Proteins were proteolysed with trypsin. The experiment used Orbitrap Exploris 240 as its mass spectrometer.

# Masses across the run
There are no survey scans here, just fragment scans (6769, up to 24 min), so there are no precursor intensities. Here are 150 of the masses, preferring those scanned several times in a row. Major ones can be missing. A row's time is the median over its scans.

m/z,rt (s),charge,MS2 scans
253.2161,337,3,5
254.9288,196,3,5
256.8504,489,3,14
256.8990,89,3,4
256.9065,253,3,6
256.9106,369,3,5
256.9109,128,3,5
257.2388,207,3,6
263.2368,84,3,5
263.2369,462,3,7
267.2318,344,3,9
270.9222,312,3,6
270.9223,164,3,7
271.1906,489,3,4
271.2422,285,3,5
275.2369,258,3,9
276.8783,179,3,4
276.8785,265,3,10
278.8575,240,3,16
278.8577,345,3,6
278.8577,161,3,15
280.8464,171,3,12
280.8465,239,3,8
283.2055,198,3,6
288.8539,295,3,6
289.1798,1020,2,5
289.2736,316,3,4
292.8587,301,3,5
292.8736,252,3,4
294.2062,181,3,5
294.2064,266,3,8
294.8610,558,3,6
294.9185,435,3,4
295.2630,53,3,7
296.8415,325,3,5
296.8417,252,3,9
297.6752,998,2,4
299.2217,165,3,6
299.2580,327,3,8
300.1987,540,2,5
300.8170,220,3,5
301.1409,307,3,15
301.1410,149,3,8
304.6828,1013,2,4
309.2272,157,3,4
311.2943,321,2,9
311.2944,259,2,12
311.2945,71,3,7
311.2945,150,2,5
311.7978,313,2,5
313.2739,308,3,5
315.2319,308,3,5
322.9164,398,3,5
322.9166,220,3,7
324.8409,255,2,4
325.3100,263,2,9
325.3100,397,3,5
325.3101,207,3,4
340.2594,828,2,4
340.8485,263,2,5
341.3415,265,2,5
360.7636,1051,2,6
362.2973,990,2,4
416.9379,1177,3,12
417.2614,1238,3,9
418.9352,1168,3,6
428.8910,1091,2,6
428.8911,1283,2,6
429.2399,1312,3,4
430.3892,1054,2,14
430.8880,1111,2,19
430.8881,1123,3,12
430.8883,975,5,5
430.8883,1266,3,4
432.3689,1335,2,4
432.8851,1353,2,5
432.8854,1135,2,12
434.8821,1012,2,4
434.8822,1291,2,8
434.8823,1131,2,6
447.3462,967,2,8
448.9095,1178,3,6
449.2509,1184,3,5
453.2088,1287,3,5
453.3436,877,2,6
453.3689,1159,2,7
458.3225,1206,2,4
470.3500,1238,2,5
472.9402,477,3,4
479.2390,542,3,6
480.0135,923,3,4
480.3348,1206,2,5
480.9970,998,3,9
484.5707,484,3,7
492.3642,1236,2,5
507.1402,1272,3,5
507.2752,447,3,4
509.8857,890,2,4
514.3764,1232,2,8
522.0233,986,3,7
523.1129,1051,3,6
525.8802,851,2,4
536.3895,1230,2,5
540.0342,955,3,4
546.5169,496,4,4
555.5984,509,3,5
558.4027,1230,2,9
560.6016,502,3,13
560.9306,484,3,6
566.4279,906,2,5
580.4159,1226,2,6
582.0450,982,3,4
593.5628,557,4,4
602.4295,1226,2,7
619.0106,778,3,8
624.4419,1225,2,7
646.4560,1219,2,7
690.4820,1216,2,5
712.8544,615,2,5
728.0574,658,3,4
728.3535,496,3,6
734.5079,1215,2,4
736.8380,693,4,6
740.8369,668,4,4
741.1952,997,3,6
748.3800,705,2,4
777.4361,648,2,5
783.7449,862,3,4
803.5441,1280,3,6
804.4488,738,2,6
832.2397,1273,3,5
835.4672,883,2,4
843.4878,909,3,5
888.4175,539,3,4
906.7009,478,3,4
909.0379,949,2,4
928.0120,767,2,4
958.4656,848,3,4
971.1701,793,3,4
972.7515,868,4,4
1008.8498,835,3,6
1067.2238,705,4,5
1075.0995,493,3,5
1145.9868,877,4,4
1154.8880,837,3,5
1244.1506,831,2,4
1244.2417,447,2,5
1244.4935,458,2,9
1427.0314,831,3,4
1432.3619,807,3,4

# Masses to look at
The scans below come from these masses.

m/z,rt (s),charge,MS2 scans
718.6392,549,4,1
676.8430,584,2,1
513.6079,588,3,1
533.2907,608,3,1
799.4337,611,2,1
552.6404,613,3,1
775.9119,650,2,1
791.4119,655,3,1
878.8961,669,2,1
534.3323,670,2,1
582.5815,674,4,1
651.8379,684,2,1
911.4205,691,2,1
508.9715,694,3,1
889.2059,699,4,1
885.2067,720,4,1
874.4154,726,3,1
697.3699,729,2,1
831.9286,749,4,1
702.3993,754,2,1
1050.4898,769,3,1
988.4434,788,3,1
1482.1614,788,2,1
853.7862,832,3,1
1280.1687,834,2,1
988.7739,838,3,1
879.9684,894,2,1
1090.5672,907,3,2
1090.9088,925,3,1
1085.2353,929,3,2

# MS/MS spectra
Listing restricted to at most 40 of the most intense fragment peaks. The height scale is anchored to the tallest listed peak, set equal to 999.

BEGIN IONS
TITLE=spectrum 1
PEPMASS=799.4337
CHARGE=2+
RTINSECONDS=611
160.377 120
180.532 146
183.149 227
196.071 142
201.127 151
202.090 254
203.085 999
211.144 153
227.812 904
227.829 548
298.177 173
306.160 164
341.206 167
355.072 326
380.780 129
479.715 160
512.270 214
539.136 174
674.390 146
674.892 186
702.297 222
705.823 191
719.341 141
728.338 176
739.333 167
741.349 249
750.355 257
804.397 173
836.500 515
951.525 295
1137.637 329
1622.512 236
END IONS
Match: YSPLSVDPIEPKPR
Est. probability: 90%
Peaks accounted for: y7 (836.500), y10 (1137.637), y8 (951.525), y12²⁺ M+1 (674.892), y12²⁺ (674.390)

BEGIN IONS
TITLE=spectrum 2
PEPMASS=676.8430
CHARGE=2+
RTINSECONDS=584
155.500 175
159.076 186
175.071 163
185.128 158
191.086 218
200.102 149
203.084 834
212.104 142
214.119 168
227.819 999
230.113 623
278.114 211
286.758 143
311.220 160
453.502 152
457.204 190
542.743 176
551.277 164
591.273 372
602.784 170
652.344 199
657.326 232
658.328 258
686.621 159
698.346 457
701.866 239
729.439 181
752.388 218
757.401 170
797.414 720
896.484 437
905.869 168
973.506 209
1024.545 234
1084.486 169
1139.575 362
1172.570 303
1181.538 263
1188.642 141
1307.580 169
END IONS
Match: VNDGAVVFSTSTR
Est. probability: 99%
Peaks accounted for: y7 (797.414), y6 (698.346), y8 (896.484), y11 (1139.575), y10 (1024.545), b5 (457.204), b2 (214.119), y5 (551.277)

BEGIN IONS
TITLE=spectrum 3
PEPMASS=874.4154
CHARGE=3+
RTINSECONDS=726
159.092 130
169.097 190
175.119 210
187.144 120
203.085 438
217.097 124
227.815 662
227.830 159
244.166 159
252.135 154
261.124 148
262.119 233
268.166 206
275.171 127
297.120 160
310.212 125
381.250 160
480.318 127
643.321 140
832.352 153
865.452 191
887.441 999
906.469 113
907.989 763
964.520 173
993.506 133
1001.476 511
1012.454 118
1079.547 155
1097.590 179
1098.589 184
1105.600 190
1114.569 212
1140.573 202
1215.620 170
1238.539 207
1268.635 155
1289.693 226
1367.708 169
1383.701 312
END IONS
Match: DYKPYAAGENEPATLNPFFTGYR
Est. probability: 90%
Peaks accounted for: y7 (887.441), y8 (1001.476), y12 (1383.701), y9 (1114.569), y1 (175.119), b11 (1238.539), y10 (1215.620), y11-H2O (1268.635), y5 (643.321)

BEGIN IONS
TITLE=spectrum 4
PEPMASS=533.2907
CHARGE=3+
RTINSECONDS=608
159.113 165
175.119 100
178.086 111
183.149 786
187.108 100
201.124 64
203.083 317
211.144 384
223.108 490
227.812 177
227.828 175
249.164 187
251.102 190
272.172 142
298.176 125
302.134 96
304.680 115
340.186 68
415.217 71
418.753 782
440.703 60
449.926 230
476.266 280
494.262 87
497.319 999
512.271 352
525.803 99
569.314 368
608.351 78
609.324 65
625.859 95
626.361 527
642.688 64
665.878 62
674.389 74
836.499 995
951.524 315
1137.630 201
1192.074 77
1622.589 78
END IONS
The same neutral mass as scan 1, at another charge and at about the same time. The peaks in common include scan 1's y7, y8, y10 and y12²⁺.
Match: YSPLSVDPIEPKPR
Est. probability: 99%
Peaks accounted for: y4 (497.319), y7 (836.499), int(PL-CO) (183.149), y7²⁺ (418.753), y5 (626.361), a2 (223.108), int(PL) (211.144), y10²⁺ (569.314), int(PLSVD) (512.271), y8 (951.524), y8²⁺ (476.266), y12³⁺ (449.926), y10 (1137.630), b2 (251.102), y4²⁺ (249.164), int(SV-CO) (159.113), y2 (272.172), int(SPL) (298.176), y5-H2O²⁺ (304.680), int(SV) (187.108), y1 (175.119), y9²⁺ (525.803), int(SVD) (302.134), y11²⁺ (625.859), y5-H2O (608.351), y12²⁺ (674.389), int(LSVD) (415.217), int(PIE) (340.186), int(PLSVDP) (609.324), int(LS) (201.124)

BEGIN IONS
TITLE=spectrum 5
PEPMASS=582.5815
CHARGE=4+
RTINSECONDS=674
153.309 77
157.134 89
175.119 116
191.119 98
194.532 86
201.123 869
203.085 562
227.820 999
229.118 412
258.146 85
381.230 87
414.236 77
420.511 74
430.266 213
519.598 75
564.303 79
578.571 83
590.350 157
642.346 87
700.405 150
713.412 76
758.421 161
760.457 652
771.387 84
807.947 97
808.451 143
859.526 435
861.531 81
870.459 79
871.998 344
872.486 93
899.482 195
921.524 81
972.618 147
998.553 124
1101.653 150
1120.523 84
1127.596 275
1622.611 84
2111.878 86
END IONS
Match: VESGIVKVGEEVEIVGIKDTVK
Est. probability: 99%
Peaks accounted for: a2 (201.123), y7 (760.457), y8 (859.526), b2 (229.118), y16²⁺ (871.998), b11 (1127.596), y8²⁺ (430.266), y14²⁺ (758.421), y5 (590.350), y20³⁺ (700.405), y10 (1101.653), y9 (972.618), y15²⁺ M+1 (808.451), b10 (998.553), y15²⁺ (807.947), int(SGI) (258.146), y17²⁺ (921.524), b11²⁺ (564.303), int(KVGE) (414.236), b7 (713.412)

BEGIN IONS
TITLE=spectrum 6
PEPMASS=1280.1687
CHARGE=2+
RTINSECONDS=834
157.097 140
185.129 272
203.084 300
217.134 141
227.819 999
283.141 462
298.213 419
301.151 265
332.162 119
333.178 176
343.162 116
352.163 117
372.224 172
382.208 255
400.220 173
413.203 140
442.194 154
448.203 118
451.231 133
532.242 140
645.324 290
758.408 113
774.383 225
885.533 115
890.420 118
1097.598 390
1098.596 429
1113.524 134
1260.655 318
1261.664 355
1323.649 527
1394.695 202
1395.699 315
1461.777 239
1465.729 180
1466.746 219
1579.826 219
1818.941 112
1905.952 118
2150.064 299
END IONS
Match: IAIIPFSNDQSIYPIIEQDLNR
Est. probability: 45%
Lower-ranked matches: IAILPFSNDQSIYPIIEQDLNR, 45%
Peaks accounted for under the best match: y9 M+1 (1098.596), b3 (298.213), y9 (1097.598), y10 M+1 (1261.664), y10 (1260.655), y5 (645.324), b2 (185.129), y6 (774.383)

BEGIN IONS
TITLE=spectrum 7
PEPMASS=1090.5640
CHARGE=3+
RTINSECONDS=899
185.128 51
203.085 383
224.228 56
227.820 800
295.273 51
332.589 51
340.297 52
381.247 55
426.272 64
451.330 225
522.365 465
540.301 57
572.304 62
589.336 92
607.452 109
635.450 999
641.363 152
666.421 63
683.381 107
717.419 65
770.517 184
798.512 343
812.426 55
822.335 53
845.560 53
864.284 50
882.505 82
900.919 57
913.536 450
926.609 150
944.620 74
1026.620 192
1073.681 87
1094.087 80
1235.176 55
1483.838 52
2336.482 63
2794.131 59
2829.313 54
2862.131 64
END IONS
Match: IAFTGSTAVGQMIM(+15.99)QYATENIIPVTLELGGK
Est. probability: 30%
Lower-ranked matches: IAFTGSTAVGQM(+15.99)IMQYATENIIPVTLELGGK, 30%
Peaks accounted for under the best match: y9 (913.536), y10 (1026.620), y13-NH3²⁺ (683.381), y7 (717.419), y14 (1483.838), b2 (185.128)

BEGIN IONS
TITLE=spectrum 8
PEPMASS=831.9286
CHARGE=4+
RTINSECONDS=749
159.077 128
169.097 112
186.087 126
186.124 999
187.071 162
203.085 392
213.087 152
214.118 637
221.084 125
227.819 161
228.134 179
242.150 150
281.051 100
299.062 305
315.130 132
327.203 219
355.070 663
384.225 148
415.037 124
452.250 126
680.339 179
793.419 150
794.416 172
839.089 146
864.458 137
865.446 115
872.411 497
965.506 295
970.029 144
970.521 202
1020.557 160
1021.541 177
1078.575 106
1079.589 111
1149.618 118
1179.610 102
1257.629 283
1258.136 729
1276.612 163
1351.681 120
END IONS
Match: NVIGLGAGEPDFDTPQHIKDAAITAINNGFTK
Est. probability: 90%
Peaks accounted for: a2 (186.124), b25-NH3²⁺ (1258.136), b2 (214.118), y9 (965.506), y23²⁺ (1257.629), b3 (327.203), int(IN) (228.134), y6 (680.339), b9-NH3 (794.416), int(GE) (187.071), y19²⁺ (1020.557), int(PD) (213.087), int(LGA) (242.150), y7 (793.419), b4 (384.225), y18²⁺ (970.029), y8 (864.458), int(GAGE) (315.130), int(GE-CO) (159.077), int(GAG) (186.087), y4 (452.250), y11 (1149.618), y10 (1078.575)

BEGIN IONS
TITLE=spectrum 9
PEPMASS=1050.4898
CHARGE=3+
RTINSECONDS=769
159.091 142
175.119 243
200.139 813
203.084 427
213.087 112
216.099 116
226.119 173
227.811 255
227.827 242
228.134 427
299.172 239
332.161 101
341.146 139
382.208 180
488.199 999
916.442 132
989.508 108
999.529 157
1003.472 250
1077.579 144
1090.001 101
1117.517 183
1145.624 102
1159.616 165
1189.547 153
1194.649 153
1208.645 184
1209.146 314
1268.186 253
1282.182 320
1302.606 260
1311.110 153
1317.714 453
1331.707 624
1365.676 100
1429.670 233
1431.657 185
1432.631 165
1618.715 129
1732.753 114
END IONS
Match: NIATMALEEGIQFNWENANSGNTFNAHR
Est. probability: 90%
Peaks accounted for: a2 (200.139), b2 (228.134), y12 (1302.606), y9 (1003.472), y1 (175.119), b3 (299.172), y13 (1431.657), y10 (1117.517), b4-H2O (382.208), imm(W) (159.091), y8 (916.442)

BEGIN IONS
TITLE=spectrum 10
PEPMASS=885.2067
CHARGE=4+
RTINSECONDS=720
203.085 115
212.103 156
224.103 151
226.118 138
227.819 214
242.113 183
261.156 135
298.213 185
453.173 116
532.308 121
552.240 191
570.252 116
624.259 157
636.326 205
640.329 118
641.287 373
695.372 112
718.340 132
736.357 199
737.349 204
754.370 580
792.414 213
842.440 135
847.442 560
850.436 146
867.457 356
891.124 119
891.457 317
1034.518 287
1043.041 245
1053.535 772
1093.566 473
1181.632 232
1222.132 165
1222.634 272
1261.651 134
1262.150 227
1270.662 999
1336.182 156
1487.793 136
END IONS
Match: NPDGSVALIMPGSITFDTNKANIKPNFYGTLNK
Est. probability: 90%
Peaks accounted for: y23²⁺ (1270.662), y9 (1053.535), b8 (754.370), y23³⁺ (847.442), y19²⁺ (1093.566), b7 (641.287), b9 (867.457), y24³⁺ M+1 (891.457), y22²⁺ M+1 (1222.634), y18²⁺ (1043.041), y10 (1181.632), y23-NH3²⁺ (1262.150), b8-NH3 (737.349), b8-H2O (736.357), b6-H2O (552.240), int(ALI) (298.213), int(PGS) (242.113), y22²⁺ (1222.132), b7-NH3 (624.259), y24²⁺ (1336.182), b2 (212.103), int(PGS-H2O) (224.103), b9-NH3 (850.436), y2 (261.156), y7 (842.440), y23-H2O²⁺ (1261.651), y5 (532.308), y24³⁺ (891.124), b5-H2O (453.173), b6 (570.252), y6 (695.372)

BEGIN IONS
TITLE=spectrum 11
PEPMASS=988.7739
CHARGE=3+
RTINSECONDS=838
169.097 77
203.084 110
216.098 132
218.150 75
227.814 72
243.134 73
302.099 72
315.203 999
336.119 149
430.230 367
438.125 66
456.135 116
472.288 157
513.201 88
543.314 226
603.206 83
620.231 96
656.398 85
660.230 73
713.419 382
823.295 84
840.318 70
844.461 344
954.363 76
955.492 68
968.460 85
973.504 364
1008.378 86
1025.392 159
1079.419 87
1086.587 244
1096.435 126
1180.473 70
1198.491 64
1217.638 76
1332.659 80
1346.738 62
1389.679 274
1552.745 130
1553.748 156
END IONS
Match: N(+0.98)GEGNFGYNAATSQYGDMLEMGILDPAK
Est. probability: 75%
Peaks accounted for: y3 (315.203), y7 (713.419), y4 (430.230), y9 (973.504), y8 (844.461), y13 (1389.679), y10 (1086.587), y5 (543.314), b10 (1025.392), y14 M+1 (1553.748), int(YGD) (336.119), int(SQ) (216.098), y14 (1552.745), b11 (1096.435), b5-NH3 (456.135), b6 (620.231), b10-NH3 (1008.378), y6 (656.398), b8-NH3 (823.295), b6-NH3 (603.206), y12 (1332.659), int(PA) (169.097), b9 (954.363), y11 (1217.638), y2 (218.150), int(LE) (243.134), b7-NH3 (660.230), b3 (302.099), b8 (840.318), y9-H2O (955.492)

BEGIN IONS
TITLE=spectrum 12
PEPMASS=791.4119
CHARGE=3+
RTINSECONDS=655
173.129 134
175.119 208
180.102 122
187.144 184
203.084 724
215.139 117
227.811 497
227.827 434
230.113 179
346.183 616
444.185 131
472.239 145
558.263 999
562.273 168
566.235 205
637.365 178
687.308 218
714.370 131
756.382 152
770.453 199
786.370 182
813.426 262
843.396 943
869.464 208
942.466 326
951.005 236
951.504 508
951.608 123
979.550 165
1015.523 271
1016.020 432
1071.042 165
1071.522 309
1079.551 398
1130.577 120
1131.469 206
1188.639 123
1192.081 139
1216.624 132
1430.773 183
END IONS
Match: LTQEYLIRNGLEVGVEPDGNR
Est. probability: 99%
Peaks accounted for: y5 (558.263), y8 (843.396), y3 (346.183), y17²⁺ M+1 (951.504), y18²⁺ M+1 (1016.020), y19²⁺ (1079.551), y9 (942.466), y10 (1071.522), y18²⁺ (1015.523), y17²⁺ (951.005), y6 (687.308), y16²⁺ (869.464), y1 (175.119), a2 (187.144), b12 (1430.773), y7 (786.370), int(TQ) (230.113), y19-NH3²⁺ (1071.042), y14²⁺ (756.382), b4 (472.239), y4-NH3 (444.185), b10 (1188.639), b2 (215.139)

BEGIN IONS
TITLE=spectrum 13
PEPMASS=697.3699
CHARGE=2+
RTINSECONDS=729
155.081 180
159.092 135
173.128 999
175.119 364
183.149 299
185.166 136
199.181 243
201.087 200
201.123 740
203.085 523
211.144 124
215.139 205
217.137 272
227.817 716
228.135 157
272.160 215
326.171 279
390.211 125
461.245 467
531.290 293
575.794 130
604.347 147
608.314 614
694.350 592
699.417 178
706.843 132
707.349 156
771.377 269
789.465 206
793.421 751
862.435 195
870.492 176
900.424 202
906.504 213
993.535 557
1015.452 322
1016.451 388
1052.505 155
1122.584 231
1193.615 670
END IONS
Match: SIAESIVYGALDR
Est. probability: 99%
Peaks accounted for: a2 (173.128), y7 (793.421), b2 (201.123), y11 (1193.615), y6 (694.350), y9 (993.535), y1 (175.119), y5 (531.290), y10 (1122.584), b3 (272.160), y8 (906.504), int(AE) (201.087)

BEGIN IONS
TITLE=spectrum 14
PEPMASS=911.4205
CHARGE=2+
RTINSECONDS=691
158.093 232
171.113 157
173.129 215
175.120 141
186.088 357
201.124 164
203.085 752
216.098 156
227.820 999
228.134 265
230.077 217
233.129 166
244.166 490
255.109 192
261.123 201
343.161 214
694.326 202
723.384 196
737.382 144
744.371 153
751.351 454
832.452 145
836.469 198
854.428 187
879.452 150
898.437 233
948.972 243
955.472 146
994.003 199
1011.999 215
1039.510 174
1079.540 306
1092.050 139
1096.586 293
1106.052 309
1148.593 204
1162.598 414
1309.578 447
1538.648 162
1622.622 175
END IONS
Match: GLINDPDMNDSFNIEK
Est. probability: 75%
Peaks accounted for: y11 (1309.578), y13 (1538.648), b2 (171.113), y6 (737.382)

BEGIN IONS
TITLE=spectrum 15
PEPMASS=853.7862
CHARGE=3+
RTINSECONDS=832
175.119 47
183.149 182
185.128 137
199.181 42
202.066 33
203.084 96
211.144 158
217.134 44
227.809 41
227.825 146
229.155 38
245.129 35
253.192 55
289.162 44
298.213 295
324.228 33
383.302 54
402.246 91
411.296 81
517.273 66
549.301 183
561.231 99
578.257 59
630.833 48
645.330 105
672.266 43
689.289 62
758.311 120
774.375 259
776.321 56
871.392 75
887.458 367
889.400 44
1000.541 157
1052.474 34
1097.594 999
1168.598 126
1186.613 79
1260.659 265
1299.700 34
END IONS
Match: IAIIPFSNDQSIYPIIEQDLNR
Est. probability: 50%
Lower-ranked matches: IAILPFSNDQSIYPIIEQDLNR, 50%
Peaks accounted for under the best match: y9 (1097.594), y7 (887.458), b3 (298.213), y10 (1260.659), y6 (774.375), y9²⁺ (549.301), int(IP-CO) (183.149), int(IP) (211.144), y8 (1000.541), b2 (185.128), b11-H2O (1168.598), y5 (645.330), int(PFSND) (561.231), y3 (402.246), b4 (411.296), b11 (1186.613), y4 (517.273), int(PFSNDQ) (689.289), a4 (383.302), y10²⁺ (630.833), y1 (175.119), y2 (289.162), int(PF-CO) (217.134), int(PF) (245.129), b12 (1299.700), int(IIP) (324.228)

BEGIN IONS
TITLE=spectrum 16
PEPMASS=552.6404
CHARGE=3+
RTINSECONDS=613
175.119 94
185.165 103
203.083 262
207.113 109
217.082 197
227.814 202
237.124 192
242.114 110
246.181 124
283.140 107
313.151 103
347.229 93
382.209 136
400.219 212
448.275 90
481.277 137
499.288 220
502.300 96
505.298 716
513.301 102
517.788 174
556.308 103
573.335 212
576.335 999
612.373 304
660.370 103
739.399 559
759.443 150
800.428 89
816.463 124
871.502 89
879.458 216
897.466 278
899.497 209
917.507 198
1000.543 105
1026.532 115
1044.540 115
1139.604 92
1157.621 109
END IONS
Match: VGDKVLFGTYAGTTVK
Est. probability: 99%
Peaks accounted for: y6 (576.335), y5 (505.298), y7 (739.399), b6 (612.373), y9 (897.466), b5 (499.288), y9-H2O (879.458), b4 (400.219), b9-H2O (899.497), b9 (917.507), b7 (759.443), b5-H2O (481.277), b4-H2O (382.209), y2 (246.181), b8 (816.463), y10 (1044.540), y10-H2O (1026.532), y11 (1157.621), y3 (347.229), y11-H2O (1139.604), y4 (448.275)

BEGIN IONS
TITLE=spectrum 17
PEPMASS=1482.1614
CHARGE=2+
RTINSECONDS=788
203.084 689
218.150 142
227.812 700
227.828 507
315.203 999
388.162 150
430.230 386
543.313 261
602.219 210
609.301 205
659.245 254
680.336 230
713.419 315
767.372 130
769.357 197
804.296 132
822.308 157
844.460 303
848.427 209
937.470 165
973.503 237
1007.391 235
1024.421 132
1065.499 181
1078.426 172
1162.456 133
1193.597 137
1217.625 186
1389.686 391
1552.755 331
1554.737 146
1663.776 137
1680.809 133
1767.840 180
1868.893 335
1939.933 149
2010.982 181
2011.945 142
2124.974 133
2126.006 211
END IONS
Match: NGEGNFGYNAATSQYGDMLEMGILDPAK
Est. probability: 99%
Peaks accounted for: y3 (315.203), y13 (1389.686), y4 (430.230), y17 (1868.893), y14 (1552.755), y7 (713.419), y8 (844.460), y5 (543.313), b7-NH3 (659.245), y9 (973.503), b10-NH3 (1007.391), b6-NH3 (602.219), y11 (1217.625), y19 (2010.982), y16 (1767.840), b11-NH3 (1078.426), b8-NH3 (822.308), y18 (1939.933), y2 (218.150), y15-NH3 (1663.776), y20 (2124.974), y15 (1680.809), b10 (1024.421)

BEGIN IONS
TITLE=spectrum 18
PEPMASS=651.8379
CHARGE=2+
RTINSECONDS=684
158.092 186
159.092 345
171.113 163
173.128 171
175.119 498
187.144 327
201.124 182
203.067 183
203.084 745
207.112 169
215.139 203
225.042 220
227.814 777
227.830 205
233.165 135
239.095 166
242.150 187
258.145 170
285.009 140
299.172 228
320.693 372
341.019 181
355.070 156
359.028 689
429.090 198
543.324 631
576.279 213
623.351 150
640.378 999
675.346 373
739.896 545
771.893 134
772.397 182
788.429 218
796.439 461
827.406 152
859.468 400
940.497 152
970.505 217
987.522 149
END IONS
Match: SDIQAIVDWQK
Est. probability: 99%
Peaks accounted for: y7 (859.468), y5 (675.346), imm(W) (159.092), y6 (788.429), y8-NH3 (970.505), y4 (576.279), b2 (203.067), y2-NH3 (258.145), y8 (987.522)

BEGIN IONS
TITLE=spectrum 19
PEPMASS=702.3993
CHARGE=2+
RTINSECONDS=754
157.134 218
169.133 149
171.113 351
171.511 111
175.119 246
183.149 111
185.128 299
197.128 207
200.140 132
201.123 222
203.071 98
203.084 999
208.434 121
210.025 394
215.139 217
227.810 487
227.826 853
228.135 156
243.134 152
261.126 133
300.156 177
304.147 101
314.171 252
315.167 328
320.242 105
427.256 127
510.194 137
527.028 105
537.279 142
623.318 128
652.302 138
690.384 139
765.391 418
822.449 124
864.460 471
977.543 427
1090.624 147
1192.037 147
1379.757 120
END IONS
Match: LAEIIVLDQFSR
Est. probability: 99%
Peaks accounted for: y7 (864.460), y8 (977.543), y6 (765.391), b2 (185.128), b3 (314.171), y1 (175.119), a2 (157.134), y9 (1090.624), y4 (537.279), y5 (652.302), b4 (427.256)

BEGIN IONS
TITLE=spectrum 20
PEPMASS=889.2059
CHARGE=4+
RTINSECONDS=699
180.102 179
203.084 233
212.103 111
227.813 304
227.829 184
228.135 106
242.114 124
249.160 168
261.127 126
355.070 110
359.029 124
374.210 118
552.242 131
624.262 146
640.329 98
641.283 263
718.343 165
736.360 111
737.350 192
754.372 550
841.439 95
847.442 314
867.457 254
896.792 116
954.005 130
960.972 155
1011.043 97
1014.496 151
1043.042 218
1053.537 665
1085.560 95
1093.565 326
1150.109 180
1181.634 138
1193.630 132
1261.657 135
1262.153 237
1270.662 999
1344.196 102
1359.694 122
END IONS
Compared with scan 10, this peptide measures about 16.00 Da heavier. Recurring here: that scan's b8, b9, y9, y10, y18²⁺, y19²⁺, y23²⁺ and y23³⁺.
Match: NPDGSVALIM(+15.99)PGSITFDTNKANIKPNFYGTLNK
Est. probability: 90%
Peaks accounted for: y23²⁺ (1270.662), y9 (1053.537), b8 (754.372), y19²⁺ (1093.565), y23³⁺ (847.442), b9 (867.457), y23-NH3²⁺ (1262.153), y18²⁺ (1043.042), b8-NH3 (737.350), y20²⁺ (1150.109), b10 (1014.496), b7-NH3 (624.262), y10 (1181.634), y23-H2O²⁺ (1261.657), y21²⁺ (1193.630), b6-H2O (552.242), int(IM(+15.99)) (261.127), int(PGS) (242.114), int(LIM(+15.99)) (374.210), b2 (212.103), b8-H2O (736.360), int(NI) (228.135)

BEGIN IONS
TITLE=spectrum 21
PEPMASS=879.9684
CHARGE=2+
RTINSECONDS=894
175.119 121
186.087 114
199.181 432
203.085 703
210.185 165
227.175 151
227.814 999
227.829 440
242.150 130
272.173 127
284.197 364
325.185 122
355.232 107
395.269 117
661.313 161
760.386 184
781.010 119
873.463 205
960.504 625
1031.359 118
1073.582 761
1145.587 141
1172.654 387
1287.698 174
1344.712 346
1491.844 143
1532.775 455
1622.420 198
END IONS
Match: ILGMGDVLSLVEEVER
Est. probability: 99%
Peaks accounted for: y9 (1073.582), y8 (960.504), y14 (1532.775), a2 (199.181), y10 (1172.654), b3 (284.197), y12 (1344.712), y7 (873.463), y6 (760.386), y11 (1287.698), y5 (661.313), b2 (227.175), y1 (175.119)

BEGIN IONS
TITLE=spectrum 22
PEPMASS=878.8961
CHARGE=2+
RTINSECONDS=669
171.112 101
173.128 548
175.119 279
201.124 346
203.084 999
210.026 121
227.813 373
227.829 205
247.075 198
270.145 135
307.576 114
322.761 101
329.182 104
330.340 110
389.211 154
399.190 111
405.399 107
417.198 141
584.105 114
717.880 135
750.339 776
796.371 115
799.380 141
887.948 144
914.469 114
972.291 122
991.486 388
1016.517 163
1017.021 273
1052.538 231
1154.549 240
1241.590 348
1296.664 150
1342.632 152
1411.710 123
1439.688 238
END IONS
Match: MDAPTSYIQPESFDR
Est. probability: 99%
Peaks accounted for: y6 (750.339), y8 (991.486), y10 (1241.590), y1 (175.119), y9 (1154.549), y12 (1439.688), b2 (247.075), y11 (1342.632), int(APT) (270.145)

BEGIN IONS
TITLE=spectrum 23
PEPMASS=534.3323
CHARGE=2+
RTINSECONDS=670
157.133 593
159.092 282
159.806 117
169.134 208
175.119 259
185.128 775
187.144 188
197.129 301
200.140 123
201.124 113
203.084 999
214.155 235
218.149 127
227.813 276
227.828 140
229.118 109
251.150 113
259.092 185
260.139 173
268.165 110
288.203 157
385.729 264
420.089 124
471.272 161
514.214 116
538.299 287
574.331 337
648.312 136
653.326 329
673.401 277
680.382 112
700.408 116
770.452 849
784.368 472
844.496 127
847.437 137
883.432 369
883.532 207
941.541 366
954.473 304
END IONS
Match: AILPVAGLGTR
Est. probability: 99%
Peaks accounted for: y8 (770.452), b2 (185.128), a2 (157.133), y6 (574.331), y7 (673.401), y8²⁺ (385.729), y1 (175.119), y9 (883.532), int(PVA) (268.165)

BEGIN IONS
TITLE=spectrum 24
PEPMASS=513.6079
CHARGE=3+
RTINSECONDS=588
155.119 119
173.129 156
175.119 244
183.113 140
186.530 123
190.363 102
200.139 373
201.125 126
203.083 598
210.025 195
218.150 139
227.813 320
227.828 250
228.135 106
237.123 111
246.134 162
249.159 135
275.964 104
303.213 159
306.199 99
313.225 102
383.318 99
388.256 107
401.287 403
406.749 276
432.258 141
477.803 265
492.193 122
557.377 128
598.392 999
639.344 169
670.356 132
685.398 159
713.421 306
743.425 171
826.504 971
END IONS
Match: unidentified

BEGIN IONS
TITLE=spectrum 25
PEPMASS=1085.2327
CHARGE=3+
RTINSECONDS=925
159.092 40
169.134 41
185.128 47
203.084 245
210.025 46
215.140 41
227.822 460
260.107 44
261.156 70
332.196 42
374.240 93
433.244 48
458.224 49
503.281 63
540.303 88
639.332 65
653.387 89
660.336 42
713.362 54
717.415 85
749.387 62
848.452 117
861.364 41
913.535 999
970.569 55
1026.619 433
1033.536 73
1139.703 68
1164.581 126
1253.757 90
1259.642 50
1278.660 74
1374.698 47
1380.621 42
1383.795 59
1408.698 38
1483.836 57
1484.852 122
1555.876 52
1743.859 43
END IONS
Match: IAFTGSTAVGQMIMQYATENIIPVTLELGGK
Est. probability: 99%
Peaks accounted for: y9 (913.535), y10 (1026.619), b12 (1164.581), b9 (848.452), y4 (374.240), y12 (1253.757), int(PVTLEL) (653.387), int(PVTLE) (540.303), y7 (717.415), b11 (1033.536), y3 (261.156), y11 (1139.703), y5 (503.281), b8 (749.387), y14 (1483.836), b13-H2O (1259.642), int(TENI) (458.224), b4 (433.244), b2 (185.128), int(QM) (260.107), b7-H2O (660.336), b3 (332.196), int(TL) (215.140), b14 (1408.698)

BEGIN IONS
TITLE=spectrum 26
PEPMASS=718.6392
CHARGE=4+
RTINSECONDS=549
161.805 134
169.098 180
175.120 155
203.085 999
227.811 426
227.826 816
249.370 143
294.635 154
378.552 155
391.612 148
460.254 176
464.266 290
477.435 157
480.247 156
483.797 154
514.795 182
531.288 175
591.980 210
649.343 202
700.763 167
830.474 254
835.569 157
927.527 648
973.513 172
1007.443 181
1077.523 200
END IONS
Match: ITKEDVANHQTKPAAAPATPLSVAVGER
Est. probability: 60%
Peaks accounted for: y9 (927.527), y9²⁺ (464.266), y8 (830.474), y10²⁺ (514.795), y4 (460.254), y5 (531.288), y1 (175.120)

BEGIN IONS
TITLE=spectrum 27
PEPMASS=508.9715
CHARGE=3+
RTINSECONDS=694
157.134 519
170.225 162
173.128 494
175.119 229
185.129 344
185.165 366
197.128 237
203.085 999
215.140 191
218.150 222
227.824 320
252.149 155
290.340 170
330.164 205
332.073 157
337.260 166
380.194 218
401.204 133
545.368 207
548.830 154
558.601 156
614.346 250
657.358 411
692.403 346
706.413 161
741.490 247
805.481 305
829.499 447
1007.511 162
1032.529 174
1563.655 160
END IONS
Match: LALTDILKPNVEAK
Est. probability: 90%
Peaks accounted for: a2 (157.134), y6 (657.358), b2 (185.129), y11²⁺ (614.346), y2 (218.150), y3-NH3 (330.164), y13²⁺ (706.413), int(ALTD) (401.204)

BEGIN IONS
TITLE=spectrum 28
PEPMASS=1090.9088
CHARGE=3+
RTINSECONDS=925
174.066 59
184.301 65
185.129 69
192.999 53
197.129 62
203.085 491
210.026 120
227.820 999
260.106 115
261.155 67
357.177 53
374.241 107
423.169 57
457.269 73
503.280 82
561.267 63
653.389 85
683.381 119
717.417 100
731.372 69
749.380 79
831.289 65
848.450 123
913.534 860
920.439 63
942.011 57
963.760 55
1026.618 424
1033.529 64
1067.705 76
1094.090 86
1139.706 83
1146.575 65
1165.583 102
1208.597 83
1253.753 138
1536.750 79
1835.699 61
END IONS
Match: IAFTGSTAVGQMIM(+15.99)QYATENIIPVTLELGGK with an M+1 precursor
Est. probability: 55%
Lower-ranked matches: IAFTGSTAVGQM(+15.99)IMQYATENIIPVTLELGGK with an M+1 precursor, 30%
Peaks accounted for under the best match: y9 (913.534), y10 (1026.618), y12 (1253.753), b9 (848.450), y13-NH3²⁺ (683.381), int(QM) (260.106), y4 (374.241), y7 (717.417), int(PVTLEL) (653.389), y11 (1139.706), y5 (503.280), b8 (749.380), y9²⁺ (457.269), b2 (185.129), b8-H2O (731.372), y3 (261.155), b12-H2O (1146.575), b11 (1033.529), int(PV) (197.129), int(ENI) (357.177)

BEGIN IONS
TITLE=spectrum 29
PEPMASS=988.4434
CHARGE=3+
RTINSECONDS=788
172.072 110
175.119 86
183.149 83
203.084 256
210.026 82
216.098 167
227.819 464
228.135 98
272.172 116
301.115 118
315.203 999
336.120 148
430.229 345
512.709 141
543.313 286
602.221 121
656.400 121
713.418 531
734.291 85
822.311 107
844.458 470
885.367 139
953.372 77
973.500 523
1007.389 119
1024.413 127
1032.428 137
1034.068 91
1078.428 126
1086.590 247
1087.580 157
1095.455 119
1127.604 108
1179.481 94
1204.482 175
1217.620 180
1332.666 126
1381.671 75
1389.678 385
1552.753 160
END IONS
Same neutral mass as scan 17, in a different charge state and at about the same time. Recurring here: scan 17's y4, y5, y7, y8, y9, y11, y13 and y14.
Match: NGEGNFGYNAATSQYGDMLEMGILDPAK
Est. probability: 99%
Peaks accounted for: y3 (315.203), y7 (713.418), y9 (973.500), y8 (844.458), y13 (1389.678), y4 (430.229), y5 (543.313), y10 (1086.590), y11 (1217.620), int(SQ) (216.098), y14 (1552.753), int(YGD) (336.120), b10 (1024.413), b11-NH3 (1078.428), y12 (1332.666), y6 (656.400), b6-NH3 (602.221), b11 (1095.455), b10-NH3 (1007.389), b3 (301.115), b2 (172.072), b8-NH3 (822.311), b12-NH3 (1179.481), b9 (953.372)

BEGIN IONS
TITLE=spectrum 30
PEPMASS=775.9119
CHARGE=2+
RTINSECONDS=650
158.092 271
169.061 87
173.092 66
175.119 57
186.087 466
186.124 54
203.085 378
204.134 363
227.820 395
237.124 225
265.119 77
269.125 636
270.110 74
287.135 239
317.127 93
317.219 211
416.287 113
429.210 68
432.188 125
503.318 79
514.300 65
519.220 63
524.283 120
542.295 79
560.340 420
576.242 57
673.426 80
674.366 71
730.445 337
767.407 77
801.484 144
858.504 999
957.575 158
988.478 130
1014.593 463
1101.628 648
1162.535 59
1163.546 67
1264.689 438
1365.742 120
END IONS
Match: NATYSGVGAGIGSVIGK
Est. probability: 99%
Peaks accounted for: y10 (858.504), y13 (1101.628), b3-H2O (269.125), b2 (186.087), y12 (1014.593), y14 (1264.689), y6 (560.340), y2 (204.134), y8 (730.445), a2 (158.092), b3 (287.135), int(TY-CO) (237.124), y3 (317.219), y11 (957.575), y9 (801.484), b4-H2O (432.188), y15 (1365.742), y4 (416.287), b2-NH3 (169.061), y7 (673.426), y5 (503.318), int(TY) (265.119), b3-NH3 (270.110), y15-H2O²⁺ (674.366), int(AT) (173.092), b5-H2O (519.220), b6-H2O (576.242), y2-H2O (186.124)

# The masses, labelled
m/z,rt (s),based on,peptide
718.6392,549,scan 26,ITKEDVANHQTKPAAAPATPLSVAVGER (uncertain)
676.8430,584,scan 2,VNDGAVVFSTSTR
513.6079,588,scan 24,unknown
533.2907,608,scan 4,YSPLSVDPIEPKPR
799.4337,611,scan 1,YSPLSVDPIEPKPR
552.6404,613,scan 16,VGDKVLFGTYAGTTVK
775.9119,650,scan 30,NATYSGVGAGIGSVIGK
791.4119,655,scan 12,LTQEYLIRNGLEVGVEPDGNR
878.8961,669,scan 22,MDAPTSYIQPESFDR
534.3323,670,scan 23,AILPVAGLGTR
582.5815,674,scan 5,VESGIVKVGEEVEIVGIKDTVK
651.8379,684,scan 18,SDIQAIVDWQK
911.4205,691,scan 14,GLINDPDMNDSFNIEK (uncertain)
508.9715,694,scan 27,LALTDILKPNVEAK
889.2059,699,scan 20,NPDGSVALIM(+15.99)PGSITFDTNKANIKPNFYGTLNK
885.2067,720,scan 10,NPDGSVALIMPGSITFDTNKANIKPNFYGTLNK
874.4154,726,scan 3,DYKPYAAGENEPATLNPFFTGYR
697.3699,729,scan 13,SIAESIVYGALDR
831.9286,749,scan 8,NVIGLGAGEPDFDTPQHIKDAAITAINNGFTK
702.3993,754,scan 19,LAEIIVLDQFSR
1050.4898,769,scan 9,NIATMALEEGIQFNWENANSGNTFNAHR
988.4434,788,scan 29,NGEGNFGYNAATSQYGDMLEMGILDPAK
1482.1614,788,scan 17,NGEGNFGYNAATSQYGDMLEMGILDPAK
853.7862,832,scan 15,IAIIPFSNDQSIYPIIEQDLNR (I or L uncertain)
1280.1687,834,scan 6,IAIIPFSNDQSIYPIIEQDLNR (I or L uncertain)
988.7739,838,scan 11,N(+0.98)GEGNFGYNAATSQYGDMLEMGILDPAK (uncertain)
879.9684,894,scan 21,ILGMGDVLSLVEEVER
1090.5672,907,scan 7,IAFTGSTAVGQMIM(+15.99)QYATENIIPVTLELGGK (only a guess)
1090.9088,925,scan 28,IAFTGSTAVGQMIM(+15.99)QYATENIIPVTLELGGK with an M+1 precursor (site uncertain)
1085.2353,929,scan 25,IAFTGSTAVGQMIMQYATENIIPVTLELGGK